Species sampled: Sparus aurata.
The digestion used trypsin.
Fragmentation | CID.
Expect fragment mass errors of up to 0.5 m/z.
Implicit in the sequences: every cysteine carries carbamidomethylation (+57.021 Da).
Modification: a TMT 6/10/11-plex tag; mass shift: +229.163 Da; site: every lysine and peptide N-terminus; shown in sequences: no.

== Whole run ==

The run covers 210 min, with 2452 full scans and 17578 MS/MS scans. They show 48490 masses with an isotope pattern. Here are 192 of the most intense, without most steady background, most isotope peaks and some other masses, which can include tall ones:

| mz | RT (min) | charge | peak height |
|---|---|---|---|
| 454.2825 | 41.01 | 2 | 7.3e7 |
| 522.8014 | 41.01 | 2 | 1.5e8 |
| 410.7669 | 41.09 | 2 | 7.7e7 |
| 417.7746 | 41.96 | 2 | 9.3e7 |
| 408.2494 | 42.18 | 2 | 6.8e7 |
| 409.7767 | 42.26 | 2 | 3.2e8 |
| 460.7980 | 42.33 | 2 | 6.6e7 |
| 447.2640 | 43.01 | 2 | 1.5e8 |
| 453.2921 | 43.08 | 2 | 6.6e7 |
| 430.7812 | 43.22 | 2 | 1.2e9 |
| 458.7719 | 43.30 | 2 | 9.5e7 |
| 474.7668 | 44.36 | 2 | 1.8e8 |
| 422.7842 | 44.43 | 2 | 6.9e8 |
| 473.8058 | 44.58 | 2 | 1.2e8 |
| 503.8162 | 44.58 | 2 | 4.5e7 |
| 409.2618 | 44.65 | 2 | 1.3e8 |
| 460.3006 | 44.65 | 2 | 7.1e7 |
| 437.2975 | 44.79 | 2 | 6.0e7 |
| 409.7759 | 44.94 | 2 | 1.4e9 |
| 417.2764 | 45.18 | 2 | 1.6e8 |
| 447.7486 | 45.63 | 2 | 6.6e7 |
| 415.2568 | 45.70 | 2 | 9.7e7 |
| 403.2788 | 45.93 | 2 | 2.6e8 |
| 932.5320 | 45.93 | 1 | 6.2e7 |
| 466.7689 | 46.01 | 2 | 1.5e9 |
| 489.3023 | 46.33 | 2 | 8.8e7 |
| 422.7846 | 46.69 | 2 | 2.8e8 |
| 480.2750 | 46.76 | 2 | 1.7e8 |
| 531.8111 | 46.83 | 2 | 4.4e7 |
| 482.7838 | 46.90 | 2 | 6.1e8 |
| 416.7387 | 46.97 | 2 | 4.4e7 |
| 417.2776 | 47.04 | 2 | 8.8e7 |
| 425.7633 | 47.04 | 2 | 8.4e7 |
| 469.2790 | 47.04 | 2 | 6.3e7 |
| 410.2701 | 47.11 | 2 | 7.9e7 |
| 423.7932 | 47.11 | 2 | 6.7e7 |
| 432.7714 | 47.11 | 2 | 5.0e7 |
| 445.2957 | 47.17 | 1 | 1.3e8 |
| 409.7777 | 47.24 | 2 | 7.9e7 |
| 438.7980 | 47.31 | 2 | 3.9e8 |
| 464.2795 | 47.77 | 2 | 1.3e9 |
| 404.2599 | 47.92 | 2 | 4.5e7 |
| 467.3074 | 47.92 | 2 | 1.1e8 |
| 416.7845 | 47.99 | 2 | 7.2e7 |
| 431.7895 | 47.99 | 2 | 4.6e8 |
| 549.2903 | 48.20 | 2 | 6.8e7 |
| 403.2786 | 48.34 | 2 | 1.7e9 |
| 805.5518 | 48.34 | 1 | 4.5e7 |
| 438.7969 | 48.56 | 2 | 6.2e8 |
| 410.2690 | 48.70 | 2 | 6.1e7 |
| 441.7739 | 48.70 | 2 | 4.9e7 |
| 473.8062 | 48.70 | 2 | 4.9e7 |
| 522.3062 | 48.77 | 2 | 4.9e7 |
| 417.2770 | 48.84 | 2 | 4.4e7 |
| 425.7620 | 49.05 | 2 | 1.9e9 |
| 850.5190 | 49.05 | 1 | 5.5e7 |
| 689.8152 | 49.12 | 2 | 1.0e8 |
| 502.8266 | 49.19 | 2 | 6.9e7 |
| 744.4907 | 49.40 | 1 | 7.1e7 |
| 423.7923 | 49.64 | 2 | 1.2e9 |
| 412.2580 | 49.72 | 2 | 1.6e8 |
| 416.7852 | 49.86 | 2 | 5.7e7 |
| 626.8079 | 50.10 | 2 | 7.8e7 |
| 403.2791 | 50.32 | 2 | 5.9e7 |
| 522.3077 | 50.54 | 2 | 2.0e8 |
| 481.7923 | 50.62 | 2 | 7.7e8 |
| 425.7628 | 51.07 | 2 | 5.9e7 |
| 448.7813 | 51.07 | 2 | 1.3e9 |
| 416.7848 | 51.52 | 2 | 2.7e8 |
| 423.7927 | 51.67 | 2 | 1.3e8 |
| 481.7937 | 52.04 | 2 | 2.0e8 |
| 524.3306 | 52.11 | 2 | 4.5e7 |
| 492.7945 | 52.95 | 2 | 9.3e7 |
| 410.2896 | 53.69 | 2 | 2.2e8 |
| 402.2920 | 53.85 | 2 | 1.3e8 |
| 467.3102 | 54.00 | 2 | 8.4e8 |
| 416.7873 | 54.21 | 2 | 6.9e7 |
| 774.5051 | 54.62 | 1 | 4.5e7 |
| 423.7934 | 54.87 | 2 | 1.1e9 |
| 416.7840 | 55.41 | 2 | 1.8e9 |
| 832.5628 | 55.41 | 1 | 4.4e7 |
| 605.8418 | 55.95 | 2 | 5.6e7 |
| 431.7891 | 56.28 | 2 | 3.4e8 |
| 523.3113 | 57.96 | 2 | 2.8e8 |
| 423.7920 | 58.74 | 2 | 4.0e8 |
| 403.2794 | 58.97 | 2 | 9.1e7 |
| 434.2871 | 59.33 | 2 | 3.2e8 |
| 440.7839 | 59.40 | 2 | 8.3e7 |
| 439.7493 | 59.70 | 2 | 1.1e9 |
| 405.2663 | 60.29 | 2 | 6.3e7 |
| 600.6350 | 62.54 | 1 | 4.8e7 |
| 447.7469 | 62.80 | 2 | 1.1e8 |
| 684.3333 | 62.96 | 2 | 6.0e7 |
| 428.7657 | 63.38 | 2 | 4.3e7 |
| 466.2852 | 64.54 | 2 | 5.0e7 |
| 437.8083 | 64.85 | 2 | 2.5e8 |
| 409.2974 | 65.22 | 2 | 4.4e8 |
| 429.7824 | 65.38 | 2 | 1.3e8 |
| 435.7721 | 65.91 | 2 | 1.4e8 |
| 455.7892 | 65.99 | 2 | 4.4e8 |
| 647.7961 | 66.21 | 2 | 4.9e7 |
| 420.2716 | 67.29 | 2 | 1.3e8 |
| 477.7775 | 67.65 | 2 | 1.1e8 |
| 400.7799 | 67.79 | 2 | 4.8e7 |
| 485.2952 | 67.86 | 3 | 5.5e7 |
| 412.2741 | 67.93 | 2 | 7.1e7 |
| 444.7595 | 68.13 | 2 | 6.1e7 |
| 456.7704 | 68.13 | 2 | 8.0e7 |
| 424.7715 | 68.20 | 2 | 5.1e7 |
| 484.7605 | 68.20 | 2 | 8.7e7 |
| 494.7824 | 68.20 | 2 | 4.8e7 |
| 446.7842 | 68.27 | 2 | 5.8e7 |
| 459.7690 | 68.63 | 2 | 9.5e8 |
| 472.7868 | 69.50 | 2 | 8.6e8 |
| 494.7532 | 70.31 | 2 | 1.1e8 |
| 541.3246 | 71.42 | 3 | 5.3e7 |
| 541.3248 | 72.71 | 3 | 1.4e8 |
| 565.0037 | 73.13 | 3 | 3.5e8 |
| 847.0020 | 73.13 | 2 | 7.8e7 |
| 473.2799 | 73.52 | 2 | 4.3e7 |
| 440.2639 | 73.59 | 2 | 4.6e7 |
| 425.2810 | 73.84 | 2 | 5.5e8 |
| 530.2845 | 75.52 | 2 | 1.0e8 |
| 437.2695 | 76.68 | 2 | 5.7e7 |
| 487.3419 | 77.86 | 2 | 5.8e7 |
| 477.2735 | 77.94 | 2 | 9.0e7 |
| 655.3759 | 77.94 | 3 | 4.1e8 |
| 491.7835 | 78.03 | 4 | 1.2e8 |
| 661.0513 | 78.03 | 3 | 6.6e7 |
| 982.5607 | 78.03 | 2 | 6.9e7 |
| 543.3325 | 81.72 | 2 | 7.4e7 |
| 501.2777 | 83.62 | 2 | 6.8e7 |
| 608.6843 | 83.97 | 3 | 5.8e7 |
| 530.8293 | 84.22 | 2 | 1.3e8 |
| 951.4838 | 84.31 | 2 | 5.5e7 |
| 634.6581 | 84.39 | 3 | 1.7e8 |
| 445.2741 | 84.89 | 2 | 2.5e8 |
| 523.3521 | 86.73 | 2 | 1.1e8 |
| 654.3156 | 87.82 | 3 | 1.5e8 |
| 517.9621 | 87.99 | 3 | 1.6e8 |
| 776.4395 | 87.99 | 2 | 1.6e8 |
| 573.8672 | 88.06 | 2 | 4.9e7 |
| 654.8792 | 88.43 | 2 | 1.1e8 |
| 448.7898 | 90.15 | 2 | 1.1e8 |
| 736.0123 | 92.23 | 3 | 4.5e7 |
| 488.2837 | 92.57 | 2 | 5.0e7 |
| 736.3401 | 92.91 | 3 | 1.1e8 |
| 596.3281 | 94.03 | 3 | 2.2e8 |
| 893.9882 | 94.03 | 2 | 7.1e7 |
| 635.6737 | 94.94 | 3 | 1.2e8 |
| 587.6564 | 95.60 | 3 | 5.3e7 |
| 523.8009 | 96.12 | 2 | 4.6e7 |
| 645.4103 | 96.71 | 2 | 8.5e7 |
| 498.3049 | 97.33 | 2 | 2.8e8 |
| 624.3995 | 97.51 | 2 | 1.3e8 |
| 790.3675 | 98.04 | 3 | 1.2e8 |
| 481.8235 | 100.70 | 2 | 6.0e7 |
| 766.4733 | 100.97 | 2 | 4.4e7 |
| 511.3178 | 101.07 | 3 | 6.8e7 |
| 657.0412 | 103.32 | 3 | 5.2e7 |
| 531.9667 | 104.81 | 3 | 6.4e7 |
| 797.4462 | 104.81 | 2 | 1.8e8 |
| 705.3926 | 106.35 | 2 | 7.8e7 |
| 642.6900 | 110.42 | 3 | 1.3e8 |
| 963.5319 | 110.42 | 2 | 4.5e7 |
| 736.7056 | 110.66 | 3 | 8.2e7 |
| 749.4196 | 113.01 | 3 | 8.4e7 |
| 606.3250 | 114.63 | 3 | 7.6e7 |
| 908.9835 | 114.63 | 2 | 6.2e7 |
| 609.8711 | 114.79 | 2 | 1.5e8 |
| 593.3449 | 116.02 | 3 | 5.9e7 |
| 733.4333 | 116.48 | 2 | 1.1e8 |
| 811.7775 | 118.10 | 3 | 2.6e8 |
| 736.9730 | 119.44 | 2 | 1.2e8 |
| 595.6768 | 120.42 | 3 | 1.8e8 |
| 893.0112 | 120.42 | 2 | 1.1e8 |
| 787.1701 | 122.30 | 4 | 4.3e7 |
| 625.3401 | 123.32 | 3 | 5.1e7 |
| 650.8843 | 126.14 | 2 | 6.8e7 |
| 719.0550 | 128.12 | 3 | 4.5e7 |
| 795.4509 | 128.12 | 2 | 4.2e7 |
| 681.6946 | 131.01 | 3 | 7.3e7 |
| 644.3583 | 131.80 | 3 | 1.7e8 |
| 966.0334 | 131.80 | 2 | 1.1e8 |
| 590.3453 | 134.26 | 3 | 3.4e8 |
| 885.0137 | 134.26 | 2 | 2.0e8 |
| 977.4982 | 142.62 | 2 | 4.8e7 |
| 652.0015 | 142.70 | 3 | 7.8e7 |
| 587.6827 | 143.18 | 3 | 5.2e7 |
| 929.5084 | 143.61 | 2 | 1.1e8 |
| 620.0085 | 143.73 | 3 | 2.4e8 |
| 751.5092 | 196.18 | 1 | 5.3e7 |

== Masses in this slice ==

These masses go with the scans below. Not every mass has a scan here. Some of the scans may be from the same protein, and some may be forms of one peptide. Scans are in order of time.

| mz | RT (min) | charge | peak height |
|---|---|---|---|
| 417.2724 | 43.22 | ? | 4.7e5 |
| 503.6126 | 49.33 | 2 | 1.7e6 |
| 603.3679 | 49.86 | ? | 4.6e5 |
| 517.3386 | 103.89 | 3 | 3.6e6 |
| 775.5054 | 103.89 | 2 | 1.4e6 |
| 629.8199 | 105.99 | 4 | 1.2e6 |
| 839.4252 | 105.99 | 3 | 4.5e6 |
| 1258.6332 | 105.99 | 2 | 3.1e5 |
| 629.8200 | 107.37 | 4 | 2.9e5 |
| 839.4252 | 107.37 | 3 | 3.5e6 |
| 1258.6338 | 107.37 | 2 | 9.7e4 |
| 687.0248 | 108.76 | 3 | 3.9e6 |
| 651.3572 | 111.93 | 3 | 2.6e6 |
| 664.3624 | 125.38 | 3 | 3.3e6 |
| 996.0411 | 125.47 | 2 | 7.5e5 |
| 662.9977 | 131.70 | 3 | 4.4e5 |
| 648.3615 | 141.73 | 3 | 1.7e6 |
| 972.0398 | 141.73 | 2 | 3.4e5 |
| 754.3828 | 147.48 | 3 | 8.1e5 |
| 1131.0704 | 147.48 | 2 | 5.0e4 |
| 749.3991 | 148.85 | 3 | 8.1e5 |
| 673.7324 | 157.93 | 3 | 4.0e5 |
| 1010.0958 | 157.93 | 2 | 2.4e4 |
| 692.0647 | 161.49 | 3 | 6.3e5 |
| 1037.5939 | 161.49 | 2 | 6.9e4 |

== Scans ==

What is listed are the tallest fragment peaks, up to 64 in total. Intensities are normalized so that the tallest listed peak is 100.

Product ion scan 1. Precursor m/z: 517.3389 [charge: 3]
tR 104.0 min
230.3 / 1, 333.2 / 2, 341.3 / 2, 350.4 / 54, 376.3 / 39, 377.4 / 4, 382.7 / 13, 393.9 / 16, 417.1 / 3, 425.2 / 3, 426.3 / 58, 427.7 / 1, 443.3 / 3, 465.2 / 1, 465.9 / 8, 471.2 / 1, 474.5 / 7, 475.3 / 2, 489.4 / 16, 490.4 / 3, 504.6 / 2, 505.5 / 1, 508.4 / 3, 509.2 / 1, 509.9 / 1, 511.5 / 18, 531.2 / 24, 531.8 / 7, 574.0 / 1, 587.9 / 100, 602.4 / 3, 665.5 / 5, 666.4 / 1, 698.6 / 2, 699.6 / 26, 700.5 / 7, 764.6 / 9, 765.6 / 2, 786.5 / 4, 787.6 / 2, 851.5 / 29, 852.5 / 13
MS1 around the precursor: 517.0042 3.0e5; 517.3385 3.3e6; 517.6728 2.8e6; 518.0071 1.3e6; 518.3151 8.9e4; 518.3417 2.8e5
Labelled peaks:
- y4^2, 350.4
- y1, 376.3
- y1 isotope, 377.4
- b6^2, 382.7
- y5^2, 393.9
- b7^2, 426.3
- y6^2, 443.3
- b8-18^2, 465.9
- y2, 489.4
- y2 isotope, 490.4
- parent-18^3, 511.5
- b9^2, 531.2
- b10^2, 587.9
- y3, 602.4
- b5, 665.5
- b5 isotope, 666.4
- y4, 699.6
- y4 isotope, 700.5
- b6, 764.6
- b6 isotope, 765.6
- y5, 786.5
- y5 isotope, 787.6
- b7, 851.5
- b7 isotope, 852.5
Peptide call: APPVAVSPLIK (confidence 99%)
Source protein: ATP synthase F(0) complex subunit e, mitochondrial (ATP5I, A0A0F6MX52)

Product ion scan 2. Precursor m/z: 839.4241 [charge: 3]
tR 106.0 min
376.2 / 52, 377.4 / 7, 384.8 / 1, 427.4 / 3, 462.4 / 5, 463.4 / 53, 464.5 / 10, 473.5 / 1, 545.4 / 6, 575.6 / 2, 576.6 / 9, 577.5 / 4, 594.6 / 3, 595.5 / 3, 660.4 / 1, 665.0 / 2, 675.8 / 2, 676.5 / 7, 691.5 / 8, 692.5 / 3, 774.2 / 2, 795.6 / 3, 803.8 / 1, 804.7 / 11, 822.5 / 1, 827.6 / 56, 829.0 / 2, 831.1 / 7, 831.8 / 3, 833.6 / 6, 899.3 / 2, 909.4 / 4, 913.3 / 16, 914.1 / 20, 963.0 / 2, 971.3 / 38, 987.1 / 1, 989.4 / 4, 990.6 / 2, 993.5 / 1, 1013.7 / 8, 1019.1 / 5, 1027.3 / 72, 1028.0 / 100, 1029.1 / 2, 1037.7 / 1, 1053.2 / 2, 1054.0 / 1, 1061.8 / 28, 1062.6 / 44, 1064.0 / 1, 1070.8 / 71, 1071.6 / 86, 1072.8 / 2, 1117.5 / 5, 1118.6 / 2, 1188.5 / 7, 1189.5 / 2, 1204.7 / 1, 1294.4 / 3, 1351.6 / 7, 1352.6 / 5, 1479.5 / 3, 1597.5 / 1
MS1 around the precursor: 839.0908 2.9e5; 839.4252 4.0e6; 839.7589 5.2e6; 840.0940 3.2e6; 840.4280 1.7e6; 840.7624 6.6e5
Labelled peaks:
- y1, 376.2
- y1 isotope, 377.4
- y2, 463.4
- y2 isotope, 464.5
- b3, 545.4
- y3, 576.6
- y3 isotope, 577.5
- b10^2, 676.5
- y4, 691.5
- y4 isotope, 692.5
- b12-18^2, 795.6
- b12^2, 804.7
- b13-18^2, 831.1
- y6, 909.4
- b14^2, 913.3
- b15^2, 971.3
- b7, 989.4
- b16^2 or y16-18^2, 1027.3
- b17-18^2, 1061.8
- b17^2, 1070.8
- b8, 1117.5
- b8 isotope, 1118.6
- b9, 1188.5
- b9 isotope, 1189.5
- b10, 1351.6
- b10 isotope, 1352.6
Peptide call: DTVDNSQQAYQQAFDISK (confidence 99%)
Source protein: Tyrosine 3-monooxygenase/tryptophan 5-monooxygenase activation protein beta (YWHAB, A0A671XKB9)

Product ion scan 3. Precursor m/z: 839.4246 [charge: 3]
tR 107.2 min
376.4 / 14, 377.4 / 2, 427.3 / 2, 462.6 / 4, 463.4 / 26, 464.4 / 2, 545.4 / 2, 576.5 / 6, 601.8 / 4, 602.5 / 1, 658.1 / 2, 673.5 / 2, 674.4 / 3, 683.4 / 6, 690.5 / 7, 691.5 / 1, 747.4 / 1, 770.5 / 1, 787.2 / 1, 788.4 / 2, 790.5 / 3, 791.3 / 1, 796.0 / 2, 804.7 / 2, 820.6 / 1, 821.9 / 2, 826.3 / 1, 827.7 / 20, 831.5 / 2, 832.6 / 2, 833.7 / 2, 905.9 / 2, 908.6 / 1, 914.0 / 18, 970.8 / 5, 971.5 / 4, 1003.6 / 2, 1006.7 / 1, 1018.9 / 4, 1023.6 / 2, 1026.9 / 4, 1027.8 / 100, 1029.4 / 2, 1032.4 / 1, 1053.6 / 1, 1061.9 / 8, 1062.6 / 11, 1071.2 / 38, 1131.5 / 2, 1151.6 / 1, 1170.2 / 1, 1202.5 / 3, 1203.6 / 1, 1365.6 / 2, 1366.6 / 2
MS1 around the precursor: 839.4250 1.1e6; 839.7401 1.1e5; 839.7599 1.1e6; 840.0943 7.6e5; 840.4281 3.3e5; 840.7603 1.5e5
Labelled peaks:
- y1, 376.4
- y1 isotope, 377.4
- y2, 463.4
- y2 isotope, 464.4
- b3, 545.4
- b9^2, 601.8
- b4, 674.4
- b10^2, 683.4
- y4, 690.5
- y4 isotope, 691.5
- b12-18^2, 796.0
- b13-18^2, 831.5
- b14^2, 914.0
- y7, 1023.6
- b16^2, 1027.8
- b17-18^2, 1061.9
- b17^2, 1071.2
Peptide call: DTVENSQQAYQDAFNISK (confidence 99%)
Source protein: Tyrosine 3-monooxygenase/tryptophan 5-monooxygenase activation protein beta (YWHAB, A0A671UQC4)

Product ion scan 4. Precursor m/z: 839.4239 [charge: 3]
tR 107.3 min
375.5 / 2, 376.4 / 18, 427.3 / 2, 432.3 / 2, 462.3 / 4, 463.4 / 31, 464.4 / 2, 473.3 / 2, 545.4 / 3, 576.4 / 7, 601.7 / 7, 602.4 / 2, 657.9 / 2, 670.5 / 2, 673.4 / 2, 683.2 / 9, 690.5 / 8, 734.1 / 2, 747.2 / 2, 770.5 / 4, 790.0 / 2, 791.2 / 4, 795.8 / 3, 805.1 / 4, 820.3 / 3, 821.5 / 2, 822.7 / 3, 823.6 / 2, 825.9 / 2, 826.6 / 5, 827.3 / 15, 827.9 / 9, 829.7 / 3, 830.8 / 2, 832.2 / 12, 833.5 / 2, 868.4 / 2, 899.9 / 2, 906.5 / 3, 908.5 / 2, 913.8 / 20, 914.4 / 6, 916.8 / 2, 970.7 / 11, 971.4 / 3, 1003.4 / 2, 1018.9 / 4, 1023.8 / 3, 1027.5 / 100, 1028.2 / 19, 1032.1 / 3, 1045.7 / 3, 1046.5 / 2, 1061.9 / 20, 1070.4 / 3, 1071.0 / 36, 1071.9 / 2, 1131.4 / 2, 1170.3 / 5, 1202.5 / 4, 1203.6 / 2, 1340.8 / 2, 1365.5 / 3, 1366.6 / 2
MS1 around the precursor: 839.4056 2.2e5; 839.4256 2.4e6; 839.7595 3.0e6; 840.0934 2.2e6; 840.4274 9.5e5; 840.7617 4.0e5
The same precursor as scan 3 and at about the same time. Recurring here: that scan's b3, b10^2, b16^2, b17^2, y1, y2, y4 and y7.
Labelled peaks:
- y1, 376.4
- y2, 463.4
- y2 isotope, 464.4
- b3, 545.4
- y4-17, 673.4
- b10^2, 683.2
- y4, 690.5
- b5-18, 770.5
- b12^2, 805.1
- y6, 908.5
- y14-17^2 or b14^2, 913.8
- b15^2, 970.7
- b7, 1003.4
- y7, 1023.8
- b16^2, 1027.5
- b17-18^2, 1061.9
- b17^2, 1071.0
- b9, 1202.5
- b9 isotope, 1203.6
Peptide call: DTVENSQQAYQDAFNISK (confidence 99%)
Source protein: Tyrosine 3-monooxygenase/tryptophan 5-monooxygenase activation protein beta (YWHAB, A0A671UQC4)

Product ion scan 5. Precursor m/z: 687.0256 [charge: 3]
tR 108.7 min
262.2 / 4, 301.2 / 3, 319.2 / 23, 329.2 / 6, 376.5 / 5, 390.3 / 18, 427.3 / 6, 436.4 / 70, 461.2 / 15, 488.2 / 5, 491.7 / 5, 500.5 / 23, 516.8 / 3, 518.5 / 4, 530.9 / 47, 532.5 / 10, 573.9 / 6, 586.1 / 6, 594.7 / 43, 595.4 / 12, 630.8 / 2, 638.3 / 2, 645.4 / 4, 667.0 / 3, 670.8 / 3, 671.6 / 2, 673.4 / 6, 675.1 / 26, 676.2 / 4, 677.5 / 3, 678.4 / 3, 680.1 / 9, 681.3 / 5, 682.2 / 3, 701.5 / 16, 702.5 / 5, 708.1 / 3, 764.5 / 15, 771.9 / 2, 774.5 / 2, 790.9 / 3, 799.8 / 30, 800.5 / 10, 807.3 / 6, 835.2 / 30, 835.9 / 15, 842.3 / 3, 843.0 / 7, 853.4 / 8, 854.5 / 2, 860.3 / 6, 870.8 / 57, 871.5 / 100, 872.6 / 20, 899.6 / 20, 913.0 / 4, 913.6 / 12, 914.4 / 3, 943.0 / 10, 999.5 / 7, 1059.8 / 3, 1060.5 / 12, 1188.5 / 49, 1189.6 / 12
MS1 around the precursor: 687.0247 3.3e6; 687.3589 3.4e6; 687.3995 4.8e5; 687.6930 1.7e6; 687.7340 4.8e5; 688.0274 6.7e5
Labelled peaks:
- y2, 262.2
- y3, 319.2
- b1, 329.2
- y4, 390.3
- y9^2, 436.4
- y5, 461.2
- y10^2, 500.5
- b8^2, 530.9
- y6, 532.5
- y11^2, 573.9
- b9^2, 594.7
- y7, 645.4
- y13^2, 680.1
- b5, 701.5
- b5 isotope, 702.5
- b11^2, 708.1
- b12^2, 764.5
- y8, 774.5
- b13^2, 799.8
- b14^2, 835.2
- y9-18, 853.4
- y9-18 isotope, 854.5
- b15^2, 870.8
- y9, 871.5
- y9 isotope, 872.6
- b16^2, 899.6
- b7, 913.6
- b7 isotope, 914.4
- b17^2, 943.0
- y10, 999.5
- b8, 1060.5
- b9, 1188.5
- b9 isotope, 1189.6
Peptide call: VIGSDPDFQPELAAAGSR (confidence 99%)
Source protein: Thioredoxin-like 1 (TXNL1, A0A671V7N9)

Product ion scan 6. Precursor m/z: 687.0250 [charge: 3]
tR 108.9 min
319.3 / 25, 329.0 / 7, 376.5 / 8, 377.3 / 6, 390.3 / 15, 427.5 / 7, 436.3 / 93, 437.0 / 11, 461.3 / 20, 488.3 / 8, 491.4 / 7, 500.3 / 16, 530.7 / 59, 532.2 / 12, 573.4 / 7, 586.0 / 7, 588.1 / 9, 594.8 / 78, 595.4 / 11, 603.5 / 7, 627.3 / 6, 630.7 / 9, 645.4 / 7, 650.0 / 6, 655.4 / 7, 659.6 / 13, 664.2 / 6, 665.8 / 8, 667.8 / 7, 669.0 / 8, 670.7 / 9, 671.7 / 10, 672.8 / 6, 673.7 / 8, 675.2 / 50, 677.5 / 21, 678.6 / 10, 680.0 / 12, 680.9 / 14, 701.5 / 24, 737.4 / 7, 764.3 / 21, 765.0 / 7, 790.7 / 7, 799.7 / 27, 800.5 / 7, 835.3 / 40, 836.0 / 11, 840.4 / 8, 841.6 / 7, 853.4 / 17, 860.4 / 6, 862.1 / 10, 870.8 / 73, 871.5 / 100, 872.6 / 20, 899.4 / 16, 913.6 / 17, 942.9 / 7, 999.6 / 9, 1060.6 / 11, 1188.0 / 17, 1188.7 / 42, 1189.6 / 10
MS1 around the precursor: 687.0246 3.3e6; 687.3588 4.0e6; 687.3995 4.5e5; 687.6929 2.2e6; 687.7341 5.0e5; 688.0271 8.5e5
Same precursor as scan 5 and at about the same time. Shared peaks include that scan's y5, y6, y7, y9, y9^2, y10, y10^2 and y13^2.
Labelled peaks:
- y3, 319.3
- y4, 390.3
- y9-18^2, 427.5
- y9^2, 436.3
- y5, 461.3
- y10-18^2, 491.4
- y10^2, 500.3
- y6, 532.2
- b9-18^2, 586.0
- b9^2, 594.8
- y7, 645.4
- y13^2, 680.0
- b5, 701.5
- y14^2, 737.4
- b14^2, 835.3
- b15-18^2, 862.1
- b15^2, 870.8
- y9, 871.5
- y9 isotope, 872.6
- b16^2, 899.4
- b7, 913.6
- y10, 999.6
- b8, 1060.6
- b9, 1188.7
- b9 isotope, 1189.6
Peptide call: VIGSDPDFQPELAAAGSR (confidence 99%)
Source protein: Thioredoxin-like 1 (TXNL1, A0A671V7N9)

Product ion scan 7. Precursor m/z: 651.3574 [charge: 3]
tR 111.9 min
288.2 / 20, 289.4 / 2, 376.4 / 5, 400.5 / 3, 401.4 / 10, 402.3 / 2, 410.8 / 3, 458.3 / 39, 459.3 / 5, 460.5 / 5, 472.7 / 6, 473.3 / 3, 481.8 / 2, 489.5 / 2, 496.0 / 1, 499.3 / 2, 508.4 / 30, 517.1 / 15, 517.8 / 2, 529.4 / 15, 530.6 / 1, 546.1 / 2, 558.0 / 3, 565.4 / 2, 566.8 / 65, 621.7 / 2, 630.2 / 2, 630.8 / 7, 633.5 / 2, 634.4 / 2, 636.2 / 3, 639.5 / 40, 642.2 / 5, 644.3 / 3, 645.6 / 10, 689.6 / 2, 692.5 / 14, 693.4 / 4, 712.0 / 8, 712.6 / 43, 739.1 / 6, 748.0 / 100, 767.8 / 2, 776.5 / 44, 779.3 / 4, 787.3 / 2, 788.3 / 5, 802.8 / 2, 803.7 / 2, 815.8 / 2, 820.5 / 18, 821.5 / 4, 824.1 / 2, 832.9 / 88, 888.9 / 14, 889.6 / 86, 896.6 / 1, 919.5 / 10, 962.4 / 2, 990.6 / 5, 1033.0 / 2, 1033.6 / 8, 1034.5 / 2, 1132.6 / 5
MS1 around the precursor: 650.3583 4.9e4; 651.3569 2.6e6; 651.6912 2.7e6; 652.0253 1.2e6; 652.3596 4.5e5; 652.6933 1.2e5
Labelled peaks:
- y2, 288.2
- y3, 401.4
- y3 isotope, 402.3
- y7^2, 410.8
- y4, 458.3
- y4 isotope, 459.3
- y8^2, 460.5
- b8-18^2, 508.4
- b8^2, 517.1
- y5, 529.4
- y5 isotope, 530.6
- b9-18^2, 558.0
- b9^2, 566.8
- b10^2, 630.8
- parent-18^3, 645.6
- y6, 692.5
- y6 isotope, 693.4
- b11^2, 712.6
- b12-18^2, 739.1
- b12^2, 748.0
- b13^2, 776.5
- y7, 820.5
- y7 isotope, 821.5
- b14-18^2, 824.1
- b14^2, 832.9
- b15^2, 889.6
- y8, 919.5
- b7, 962.4
- y9, 990.6
- b8, 1033.6
- b8 isotope, 1034.5
- b9, 1132.6
Peptide call: TTLDNSTAVQYAGLLR (confidence 99%)
Source protein: Dynein light chain roadblock (DYNLRB2, A0A671YC03)

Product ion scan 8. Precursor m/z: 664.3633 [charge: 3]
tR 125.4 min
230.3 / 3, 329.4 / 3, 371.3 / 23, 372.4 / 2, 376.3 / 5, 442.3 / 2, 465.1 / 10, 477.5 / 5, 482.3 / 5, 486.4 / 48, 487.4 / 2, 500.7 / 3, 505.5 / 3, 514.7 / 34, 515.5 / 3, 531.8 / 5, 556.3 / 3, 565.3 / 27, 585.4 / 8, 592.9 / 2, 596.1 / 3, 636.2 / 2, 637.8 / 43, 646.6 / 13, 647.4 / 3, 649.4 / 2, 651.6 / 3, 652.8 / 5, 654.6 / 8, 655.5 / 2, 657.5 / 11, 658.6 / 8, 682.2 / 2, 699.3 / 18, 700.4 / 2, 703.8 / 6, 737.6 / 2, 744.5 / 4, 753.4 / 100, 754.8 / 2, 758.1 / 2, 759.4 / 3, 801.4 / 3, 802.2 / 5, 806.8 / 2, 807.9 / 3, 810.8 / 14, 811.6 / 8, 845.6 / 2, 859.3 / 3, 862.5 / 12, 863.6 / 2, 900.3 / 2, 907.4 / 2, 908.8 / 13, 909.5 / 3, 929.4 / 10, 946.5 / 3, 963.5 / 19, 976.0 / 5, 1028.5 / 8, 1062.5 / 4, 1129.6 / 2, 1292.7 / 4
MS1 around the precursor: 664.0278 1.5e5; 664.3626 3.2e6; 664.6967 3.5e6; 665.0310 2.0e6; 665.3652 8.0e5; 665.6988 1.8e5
Labelled peaks:
- y3, 371.3
- y3 isotope, 372.4
- b2, 442.3
- y8^2, 482.3
- y4, 486.4
- y4 isotope, 487.4
- b7^2, 514.7
- y9^2, 531.8
- b8-18^2, 556.3
- b8^2, 565.3
- y5, 585.4
- y10^2, 596.1
- b9-18^2, 637.8
- b4, 654.6
- b4 isotope, 655.5
- y6, 699.3
- y6 isotope, 700.4
- b11-18^2, 744.5
- b11^2, 753.4
- b5, 801.4
- b12^2, 810.8
- y7, 862.5
- y7 isotope, 863.6
- b14^2, 908.8
- y8-17, 946.5
- y8, 963.5
- y9, 1062.5
- b8, 1129.6
- b9, 1292.7
Peptide call: VLPDFQVTYNVDPVR (confidence 99%)
Source protein: L-threonine 3-dehydrogenase, mitochondrial (LOC115577350, A0A671YXP3)

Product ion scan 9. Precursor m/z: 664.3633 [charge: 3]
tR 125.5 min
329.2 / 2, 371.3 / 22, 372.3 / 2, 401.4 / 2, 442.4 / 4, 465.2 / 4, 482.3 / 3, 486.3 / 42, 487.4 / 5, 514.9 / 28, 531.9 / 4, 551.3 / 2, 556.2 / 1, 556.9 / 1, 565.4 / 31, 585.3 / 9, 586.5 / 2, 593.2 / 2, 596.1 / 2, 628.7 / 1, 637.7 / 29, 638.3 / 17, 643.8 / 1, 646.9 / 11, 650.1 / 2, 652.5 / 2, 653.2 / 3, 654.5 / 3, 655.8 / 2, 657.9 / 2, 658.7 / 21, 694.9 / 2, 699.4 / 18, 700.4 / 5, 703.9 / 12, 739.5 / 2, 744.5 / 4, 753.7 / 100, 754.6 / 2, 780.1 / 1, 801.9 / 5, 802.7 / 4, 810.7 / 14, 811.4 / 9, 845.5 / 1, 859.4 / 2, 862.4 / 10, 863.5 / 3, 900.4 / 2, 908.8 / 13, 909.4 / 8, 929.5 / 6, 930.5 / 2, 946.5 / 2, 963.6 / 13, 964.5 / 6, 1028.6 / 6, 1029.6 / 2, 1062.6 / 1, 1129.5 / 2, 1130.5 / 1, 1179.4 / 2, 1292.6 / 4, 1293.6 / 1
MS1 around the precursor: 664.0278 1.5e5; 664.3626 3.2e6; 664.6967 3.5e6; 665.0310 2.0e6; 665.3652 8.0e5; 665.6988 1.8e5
The same precursor as scan 8 and at about the same time. The peaks in common include scan 8's y4, y5, y6, y7, y8, y8^2, y9 and y9^2.
Labelled peaks:
- b1, 329.2
- y3, 371.3
- y3 isotope, 372.3
- b2, 442.4
- y8^2, 482.3
- y4, 486.3
- y4 isotope, 487.4
- b7^2, 514.9
- y9^2, 531.9
- b8^2, 565.4
- y5, 585.3
- y5 isotope, 586.5
- b9-18^2 or b9-17^2, 638.3
- b9^2, 646.9
- b4, 654.5
- parent-18^3, 658.7
- b10-18^2, 694.9
- y6, 699.4
- y6 isotope, 700.4
- b10^2, 703.9
- b11-18^2, 744.5
- b11^2, 753.7
- b12^2, 810.7
- y7, 862.4
- y7 isotope, 863.5
- b14^2, 908.8
- b6, 929.5
- b6 isotope, 930.5
- y8-17, 946.5
- y8, 963.6
- y8 isotope, 964.5
- b7, 1028.6
- b7 isotope, 1029.6
- y9, 1062.6
- b9, 1292.6
- b9 isotope, 1293.6
Peptide call: VLPDFQVTYNVDPVR (confidence 99%)
Source protein: L-threonine 3-dehydrogenase, mitochondrial (LOC115577350, A0A671YXP3)

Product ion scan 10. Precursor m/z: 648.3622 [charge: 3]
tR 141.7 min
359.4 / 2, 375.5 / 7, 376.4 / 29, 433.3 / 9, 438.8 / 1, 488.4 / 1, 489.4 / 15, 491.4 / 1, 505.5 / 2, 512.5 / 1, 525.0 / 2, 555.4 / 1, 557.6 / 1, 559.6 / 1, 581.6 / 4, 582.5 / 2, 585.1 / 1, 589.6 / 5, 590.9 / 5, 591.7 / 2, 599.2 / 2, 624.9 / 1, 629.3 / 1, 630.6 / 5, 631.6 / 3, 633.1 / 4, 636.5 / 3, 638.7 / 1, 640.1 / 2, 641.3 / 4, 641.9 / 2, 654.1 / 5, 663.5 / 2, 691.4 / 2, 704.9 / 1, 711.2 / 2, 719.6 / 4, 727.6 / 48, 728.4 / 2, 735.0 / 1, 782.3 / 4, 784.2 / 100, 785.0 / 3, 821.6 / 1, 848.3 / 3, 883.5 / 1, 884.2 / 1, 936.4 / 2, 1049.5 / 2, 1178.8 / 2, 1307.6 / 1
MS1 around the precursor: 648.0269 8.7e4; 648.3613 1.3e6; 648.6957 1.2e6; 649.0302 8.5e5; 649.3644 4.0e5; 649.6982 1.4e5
Labelled peaks:
- y1, 376.4
- y2, 489.4
- y3, 636.5
- b10^2, 727.6
- b11^2, 784.2
- b6, 936.4
- b8, 1178.8
Peptide call: YVTDIDLEEFIK (confidence 90%)
Source protein: Cilia- and flagella-associated protein 251 (CFAP251, A0A671VNC0)

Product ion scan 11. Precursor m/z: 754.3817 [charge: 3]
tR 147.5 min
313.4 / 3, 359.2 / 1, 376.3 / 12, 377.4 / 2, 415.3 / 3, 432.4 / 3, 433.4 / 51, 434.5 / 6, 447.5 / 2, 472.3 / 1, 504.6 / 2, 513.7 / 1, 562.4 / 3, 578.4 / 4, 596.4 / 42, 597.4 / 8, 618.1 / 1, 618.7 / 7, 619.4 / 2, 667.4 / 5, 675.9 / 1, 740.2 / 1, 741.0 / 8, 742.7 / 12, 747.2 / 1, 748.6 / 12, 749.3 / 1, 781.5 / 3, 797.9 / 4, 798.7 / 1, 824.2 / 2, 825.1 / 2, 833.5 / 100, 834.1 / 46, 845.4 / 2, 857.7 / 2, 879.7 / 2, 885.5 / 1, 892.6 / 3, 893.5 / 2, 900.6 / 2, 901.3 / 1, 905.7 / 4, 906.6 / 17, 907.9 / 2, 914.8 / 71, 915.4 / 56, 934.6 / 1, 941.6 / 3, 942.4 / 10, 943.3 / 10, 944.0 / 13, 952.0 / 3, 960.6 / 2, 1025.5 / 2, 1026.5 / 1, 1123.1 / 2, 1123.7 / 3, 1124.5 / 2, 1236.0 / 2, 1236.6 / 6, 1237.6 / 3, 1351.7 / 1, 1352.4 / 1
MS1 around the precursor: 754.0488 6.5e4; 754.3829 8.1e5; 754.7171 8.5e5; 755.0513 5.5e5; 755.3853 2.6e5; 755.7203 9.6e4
Labelled peaks:
- y1, 376.3
- y1 isotope, 377.4
- y2-18, 415.3
- y2, 433.4
- y2 isotope, 434.5
- b7^2, 562.4
- y3-18, 578.4
- y3, 596.4
- y3 isotope, 597.4
- y4, 667.4
- b10^2, 741.0
- parent-18^3, 748.6
- y5, 781.5
- b11^2, 797.9
- b12^2, 833.5
- b5, 845.4
- y6-18, 892.6
- y6-18 isotope, 893.5
- b13^2, 914.8
- b6-18, 942.4
- b14^2, 943.3
- b7, 1123.7
- b7 isotope, 1124.5
- b8, 1236.6
- b8 isotope, 1237.6
- b9, 1351.7
Peptide call: LEMLEDYIDENAYGK (confidence 99%)
Source protein: 26S proteasome non-ATPase regulatory subunit 2 (PSMD2, A0A671XJV0)

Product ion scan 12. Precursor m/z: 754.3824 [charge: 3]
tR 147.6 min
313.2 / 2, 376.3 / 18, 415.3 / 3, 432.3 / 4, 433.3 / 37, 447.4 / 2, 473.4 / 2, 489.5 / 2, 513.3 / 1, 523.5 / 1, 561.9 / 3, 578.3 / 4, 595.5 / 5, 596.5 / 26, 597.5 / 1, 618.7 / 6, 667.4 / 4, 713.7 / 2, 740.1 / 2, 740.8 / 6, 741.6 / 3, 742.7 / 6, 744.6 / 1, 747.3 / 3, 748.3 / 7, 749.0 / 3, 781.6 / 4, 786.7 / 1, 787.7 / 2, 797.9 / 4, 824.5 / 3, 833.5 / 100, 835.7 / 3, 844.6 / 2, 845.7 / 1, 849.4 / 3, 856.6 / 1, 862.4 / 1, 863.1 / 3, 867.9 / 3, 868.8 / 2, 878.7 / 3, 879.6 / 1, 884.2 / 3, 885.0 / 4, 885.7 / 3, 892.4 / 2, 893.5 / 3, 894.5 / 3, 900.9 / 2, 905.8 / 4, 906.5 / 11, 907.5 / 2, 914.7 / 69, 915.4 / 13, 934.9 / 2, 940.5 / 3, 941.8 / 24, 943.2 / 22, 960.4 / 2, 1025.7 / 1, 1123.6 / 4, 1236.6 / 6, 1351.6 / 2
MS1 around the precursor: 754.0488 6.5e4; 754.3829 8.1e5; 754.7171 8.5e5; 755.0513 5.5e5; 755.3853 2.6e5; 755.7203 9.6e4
The same precursor as scan 11 and at about the same time. The peaks in common include scan 11's b12^2, b13^2, b14^2, y1, y2, y3, y4 and y5.
Labelled peaks:
- y1, 376.3
- y2-18, 415.3
- y2, 433.3
- y3, 596.5
- y3 isotope, 597.5
- y4, 667.4
- y5, 781.6
- b11^2, 797.9
- b12-18^2, 824.5
- b12^2, 833.5
- y6-17, 893.5
- b13^2, 914.7
- b14^2, 943.2
- b7, 1123.6
- b8, 1236.6
- b9, 1351.6
Peptide call: LEMLEDYIDENAYGK (confidence 99%)
Source protein: 26S proteasome non-ATPase regulatory subunit 2 (PSMD2, A0A671XJV0)

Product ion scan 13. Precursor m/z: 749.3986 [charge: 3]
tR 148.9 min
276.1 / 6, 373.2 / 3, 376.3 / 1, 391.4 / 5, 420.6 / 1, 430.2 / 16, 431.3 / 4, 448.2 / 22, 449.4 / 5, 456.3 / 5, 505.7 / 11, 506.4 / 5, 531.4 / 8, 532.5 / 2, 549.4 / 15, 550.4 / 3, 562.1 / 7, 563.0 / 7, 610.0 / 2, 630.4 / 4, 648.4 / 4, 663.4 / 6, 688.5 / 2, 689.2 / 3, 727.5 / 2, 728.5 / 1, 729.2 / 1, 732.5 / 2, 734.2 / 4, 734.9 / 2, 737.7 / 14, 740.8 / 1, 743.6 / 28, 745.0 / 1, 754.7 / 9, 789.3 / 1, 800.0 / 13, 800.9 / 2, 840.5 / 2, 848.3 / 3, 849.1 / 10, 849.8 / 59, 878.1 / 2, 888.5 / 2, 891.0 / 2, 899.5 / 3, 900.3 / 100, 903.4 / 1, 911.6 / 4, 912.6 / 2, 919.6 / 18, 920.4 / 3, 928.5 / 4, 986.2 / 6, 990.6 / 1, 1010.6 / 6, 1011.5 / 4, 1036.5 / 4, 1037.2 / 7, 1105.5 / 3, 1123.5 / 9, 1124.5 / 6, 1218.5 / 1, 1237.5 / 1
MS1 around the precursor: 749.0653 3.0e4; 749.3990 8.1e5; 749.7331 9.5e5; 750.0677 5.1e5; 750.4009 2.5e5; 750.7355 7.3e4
Labelled peaks:
- y2, 276.1
- y3-18, 373.2
- y3, 391.4
- y4-18, 430.2
- y4, 448.2
- y4 isotope, 449.4
- y5-18, 531.4
- y5-18 isotope, 532.5
- y5, 549.4
- y5 isotope, 550.4
- y6-18, 630.4
- y6, 648.4
- b11^2, 663.4
- b13^2, 800.0
- b6, 840.5
- b14^2, 849.8
- b15^2, 900.3
- b7, 911.6
- b7 isotope, 912.6
- b16-18^2, 919.6
- b16^2, 928.5
- b17^2, 986.2
- b8, 1010.6
- b8 isotope, 1011.5
- b18^2, 1036.5
- y10, 1123.5
- y10 isotope, 1124.5
Peptide call: DPITALAVIDSCIVTGDTR (confidence 99%)
Source protein: Cilia- and flagella-associated protein 251 (CFAP251, A0A671VNC0)

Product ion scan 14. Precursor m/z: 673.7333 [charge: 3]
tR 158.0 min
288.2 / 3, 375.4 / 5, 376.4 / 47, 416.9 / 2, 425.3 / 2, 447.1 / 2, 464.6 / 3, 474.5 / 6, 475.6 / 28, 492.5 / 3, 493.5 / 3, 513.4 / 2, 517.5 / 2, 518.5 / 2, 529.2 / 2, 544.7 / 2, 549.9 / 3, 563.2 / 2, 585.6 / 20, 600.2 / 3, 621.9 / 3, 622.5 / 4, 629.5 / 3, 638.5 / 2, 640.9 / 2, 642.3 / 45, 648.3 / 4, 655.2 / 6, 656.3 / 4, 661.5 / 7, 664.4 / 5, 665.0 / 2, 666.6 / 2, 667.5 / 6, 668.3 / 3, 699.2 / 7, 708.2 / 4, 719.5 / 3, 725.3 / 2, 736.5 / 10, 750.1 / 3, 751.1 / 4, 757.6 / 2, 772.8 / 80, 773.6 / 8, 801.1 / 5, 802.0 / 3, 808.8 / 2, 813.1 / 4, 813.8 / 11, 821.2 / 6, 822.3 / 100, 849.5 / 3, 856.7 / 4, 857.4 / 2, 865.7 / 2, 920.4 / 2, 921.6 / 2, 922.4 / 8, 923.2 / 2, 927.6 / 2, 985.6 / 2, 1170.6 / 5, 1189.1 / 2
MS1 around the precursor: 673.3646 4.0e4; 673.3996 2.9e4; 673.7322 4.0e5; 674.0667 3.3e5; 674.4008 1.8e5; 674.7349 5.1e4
Labelled peaks:
- y1, 376.4
- y2, 475.6
- b9^2, 585.6
- y3, 622.5
- b10^2, 642.3
- y4-17, 719.5
- y4, 736.5
- b5, 757.6
- b12^2 or y12-18^2, 772.8
- b13-18^2, 813.8
- b13^2, 822.3
- y5, 849.5
Peptide call: DLSLVNDALLNFVK (confidence 99%)
Source protein: PDS5 cohesin associated factor B (PDS5B, A0A671XSJ4)

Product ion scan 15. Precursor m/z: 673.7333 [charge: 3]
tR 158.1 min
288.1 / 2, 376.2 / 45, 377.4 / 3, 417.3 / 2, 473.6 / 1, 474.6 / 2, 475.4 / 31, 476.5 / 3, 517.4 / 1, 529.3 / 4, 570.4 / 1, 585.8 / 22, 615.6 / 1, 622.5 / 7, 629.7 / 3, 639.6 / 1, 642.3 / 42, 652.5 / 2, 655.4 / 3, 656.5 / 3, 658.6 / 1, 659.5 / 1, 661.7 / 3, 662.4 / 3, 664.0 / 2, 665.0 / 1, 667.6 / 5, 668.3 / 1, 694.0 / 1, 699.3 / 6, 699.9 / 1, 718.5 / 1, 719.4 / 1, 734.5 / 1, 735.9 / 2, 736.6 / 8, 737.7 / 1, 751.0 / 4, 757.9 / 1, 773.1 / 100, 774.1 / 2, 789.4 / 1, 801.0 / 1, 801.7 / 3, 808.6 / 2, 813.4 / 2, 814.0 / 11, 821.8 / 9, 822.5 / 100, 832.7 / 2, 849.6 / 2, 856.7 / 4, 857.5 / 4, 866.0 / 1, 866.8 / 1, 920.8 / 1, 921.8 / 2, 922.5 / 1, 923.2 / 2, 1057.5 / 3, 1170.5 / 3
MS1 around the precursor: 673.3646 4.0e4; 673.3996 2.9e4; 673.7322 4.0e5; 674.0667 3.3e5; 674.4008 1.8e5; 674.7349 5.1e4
Same precursor as scan 14 and at about the same time. Recurring here: that scan's b9^2, b10^2, b13^2, y1, y2, y3, y4 and y5.
Labelled peaks:
- y1, 376.2
- y1 isotope, 377.4
- y2, 475.4
- y2 isotope, 476.5
- b8^2, 529.3
- b9^2, 585.8
- y3, 622.5
- b10^2, 642.3
- y4, 736.6
- y4 isotope, 737.7
- b12^2, 773.1
- b13-18^2, 813.4
- b13^2, 822.5
- y5, 849.6
- b8, 1057.5
- b9, 1170.5
Peptide call: DLSLVNDALLNFVK (confidence 99%)
Source protein: PDS5 cohesin associated factor B (PDS5B, A0A671XSJ4)

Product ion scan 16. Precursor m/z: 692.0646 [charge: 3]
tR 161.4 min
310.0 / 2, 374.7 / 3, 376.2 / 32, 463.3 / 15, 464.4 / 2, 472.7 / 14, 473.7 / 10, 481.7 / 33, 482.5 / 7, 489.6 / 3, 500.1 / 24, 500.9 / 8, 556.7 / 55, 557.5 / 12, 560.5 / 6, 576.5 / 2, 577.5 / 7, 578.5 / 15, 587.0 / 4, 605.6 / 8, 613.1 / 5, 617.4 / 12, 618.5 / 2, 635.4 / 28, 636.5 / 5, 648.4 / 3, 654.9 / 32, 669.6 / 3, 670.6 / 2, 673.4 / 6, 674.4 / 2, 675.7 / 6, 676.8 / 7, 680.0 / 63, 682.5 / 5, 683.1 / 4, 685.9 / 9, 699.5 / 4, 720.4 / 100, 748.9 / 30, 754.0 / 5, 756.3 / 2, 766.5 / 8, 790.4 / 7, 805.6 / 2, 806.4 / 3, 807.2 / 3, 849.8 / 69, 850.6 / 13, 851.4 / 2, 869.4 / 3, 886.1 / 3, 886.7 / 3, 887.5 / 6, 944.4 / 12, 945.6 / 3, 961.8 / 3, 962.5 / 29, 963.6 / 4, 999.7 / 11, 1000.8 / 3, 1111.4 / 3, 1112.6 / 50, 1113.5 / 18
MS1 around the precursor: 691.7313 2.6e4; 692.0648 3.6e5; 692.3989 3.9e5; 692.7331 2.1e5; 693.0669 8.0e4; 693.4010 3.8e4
Labelled peaks:
- y1, 376.2
- y2, 463.3
- y2 isotope, 464.4
- y7-18^2, 472.7
- y7^2, 481.7
- b7^2, 500.1
- b8^2, 556.7
- y3, 578.5
- b9^2, 605.6
- y4-18, 617.4
- y4-18 isotope, 618.5
- y4, 635.4
- y4 isotope, 636.5
- b10^2, 654.9
- y11-18^2, 685.9
- b11^2, 720.4
- b12^2, 748.9
- y5, 766.5
- b14^2, 849.8
- b6, 886.7
- y7, 962.5
- y7 isotope, 963.6
- b7, 999.7
- b7 isotope, 1000.8
- b8, 1112.6
- b8 isotope, 1113.5
Peptide call: EDVLSLLLPVMGDSK (confidence 99%)
Source protein: 26S proteasome non-ATPase regulatory subunit 2 (PSMD2, A0A671XJV0)

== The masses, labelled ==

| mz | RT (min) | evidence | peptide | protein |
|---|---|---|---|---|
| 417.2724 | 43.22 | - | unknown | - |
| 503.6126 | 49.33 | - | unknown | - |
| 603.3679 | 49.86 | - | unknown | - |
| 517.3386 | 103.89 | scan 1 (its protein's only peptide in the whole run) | APPVAVSPLIK | ATP5I (rests on one peptide) |
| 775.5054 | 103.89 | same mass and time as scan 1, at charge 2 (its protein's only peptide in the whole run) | APPVAVSPLIK | ATP5I (rests on one peptide) |
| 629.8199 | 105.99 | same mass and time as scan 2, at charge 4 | DTVDNSQQAYQQAFDISK | YWHAB |
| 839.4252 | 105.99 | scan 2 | DTVDNSQQAYQQAFDISK | YWHAB |
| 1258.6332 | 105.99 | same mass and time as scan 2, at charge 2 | DTVDNSQQAYQQAFDISK | YWHAB |
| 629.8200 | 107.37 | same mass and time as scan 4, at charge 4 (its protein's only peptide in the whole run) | DTVENSQQAYQDAFNISK | YWHAB (rests on one peptide) |
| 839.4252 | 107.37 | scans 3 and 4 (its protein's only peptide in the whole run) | DTVENSQQAYQDAFNISK | YWHAB (rests on one peptide) |
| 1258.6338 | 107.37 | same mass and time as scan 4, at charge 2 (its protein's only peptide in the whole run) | DTVENSQQAYQDAFNISK | YWHAB (rests on one peptide) |
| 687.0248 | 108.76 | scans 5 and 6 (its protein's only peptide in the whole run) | VIGSDPDFQPELAAAGSR | TXNL1 (rests on one peptide) |
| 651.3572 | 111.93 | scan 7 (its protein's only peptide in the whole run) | TTLDNSTAVQYAGLLR | DYNLRB2 (rests on one peptide) |
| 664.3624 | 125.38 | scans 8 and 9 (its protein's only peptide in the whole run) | VLPDFQVTYNVDPVR | L-threonine 3-dehydrogenase, mitochondrial (A0A671YXP3) (rests on one peptide) |
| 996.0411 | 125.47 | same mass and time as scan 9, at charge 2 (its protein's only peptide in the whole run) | VLPDFQVTYNVDPVR | L-threonine 3-dehydrogenase, mitochondrial (A0A671YXP3) (rests on one peptide) |
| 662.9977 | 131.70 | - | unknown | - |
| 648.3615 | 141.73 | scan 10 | YVTDIDLEEFIK | CFAP251 |
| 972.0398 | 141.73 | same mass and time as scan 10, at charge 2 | YVTDIDLEEFIK | CFAP251 |
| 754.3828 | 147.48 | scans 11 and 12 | LEMLEDYIDENAYGK | PSMD2 |
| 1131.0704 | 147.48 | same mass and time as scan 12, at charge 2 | LEMLEDYIDENAYGK | PSMD2 |
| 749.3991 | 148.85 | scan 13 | DPITALAVIDSCIVTGDTR | CFAP251 |
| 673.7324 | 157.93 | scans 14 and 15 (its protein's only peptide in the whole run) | DLSLVNDALLNFVK | PDS5B (rests on one peptide) |
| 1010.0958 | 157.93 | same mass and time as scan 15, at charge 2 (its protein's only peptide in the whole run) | DLSLVNDALLNFVK | PDS5B (rests on one peptide) |
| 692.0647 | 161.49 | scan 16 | EDVLSLLLPVMGDSK | PSMD2 |
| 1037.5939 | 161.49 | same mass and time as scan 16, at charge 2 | EDVLSLLLPVMGDSK | PSMD2 |

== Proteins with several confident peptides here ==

- Scans 10 and 13: 2 peptides of Cilia- and flagella-associated protein 251 (CFAP251, A0A671VNC0). These scans cover residues 209-227 and 714-725 of its 889 residues.
- Scans 11, 12 and 16: 2 peptides of 26S proteasome non-ATPase regulatory subunit 2 (PSMD2, A0A671XJV0). These scans cover residues 210-224 and 491-505 of its 906 residues.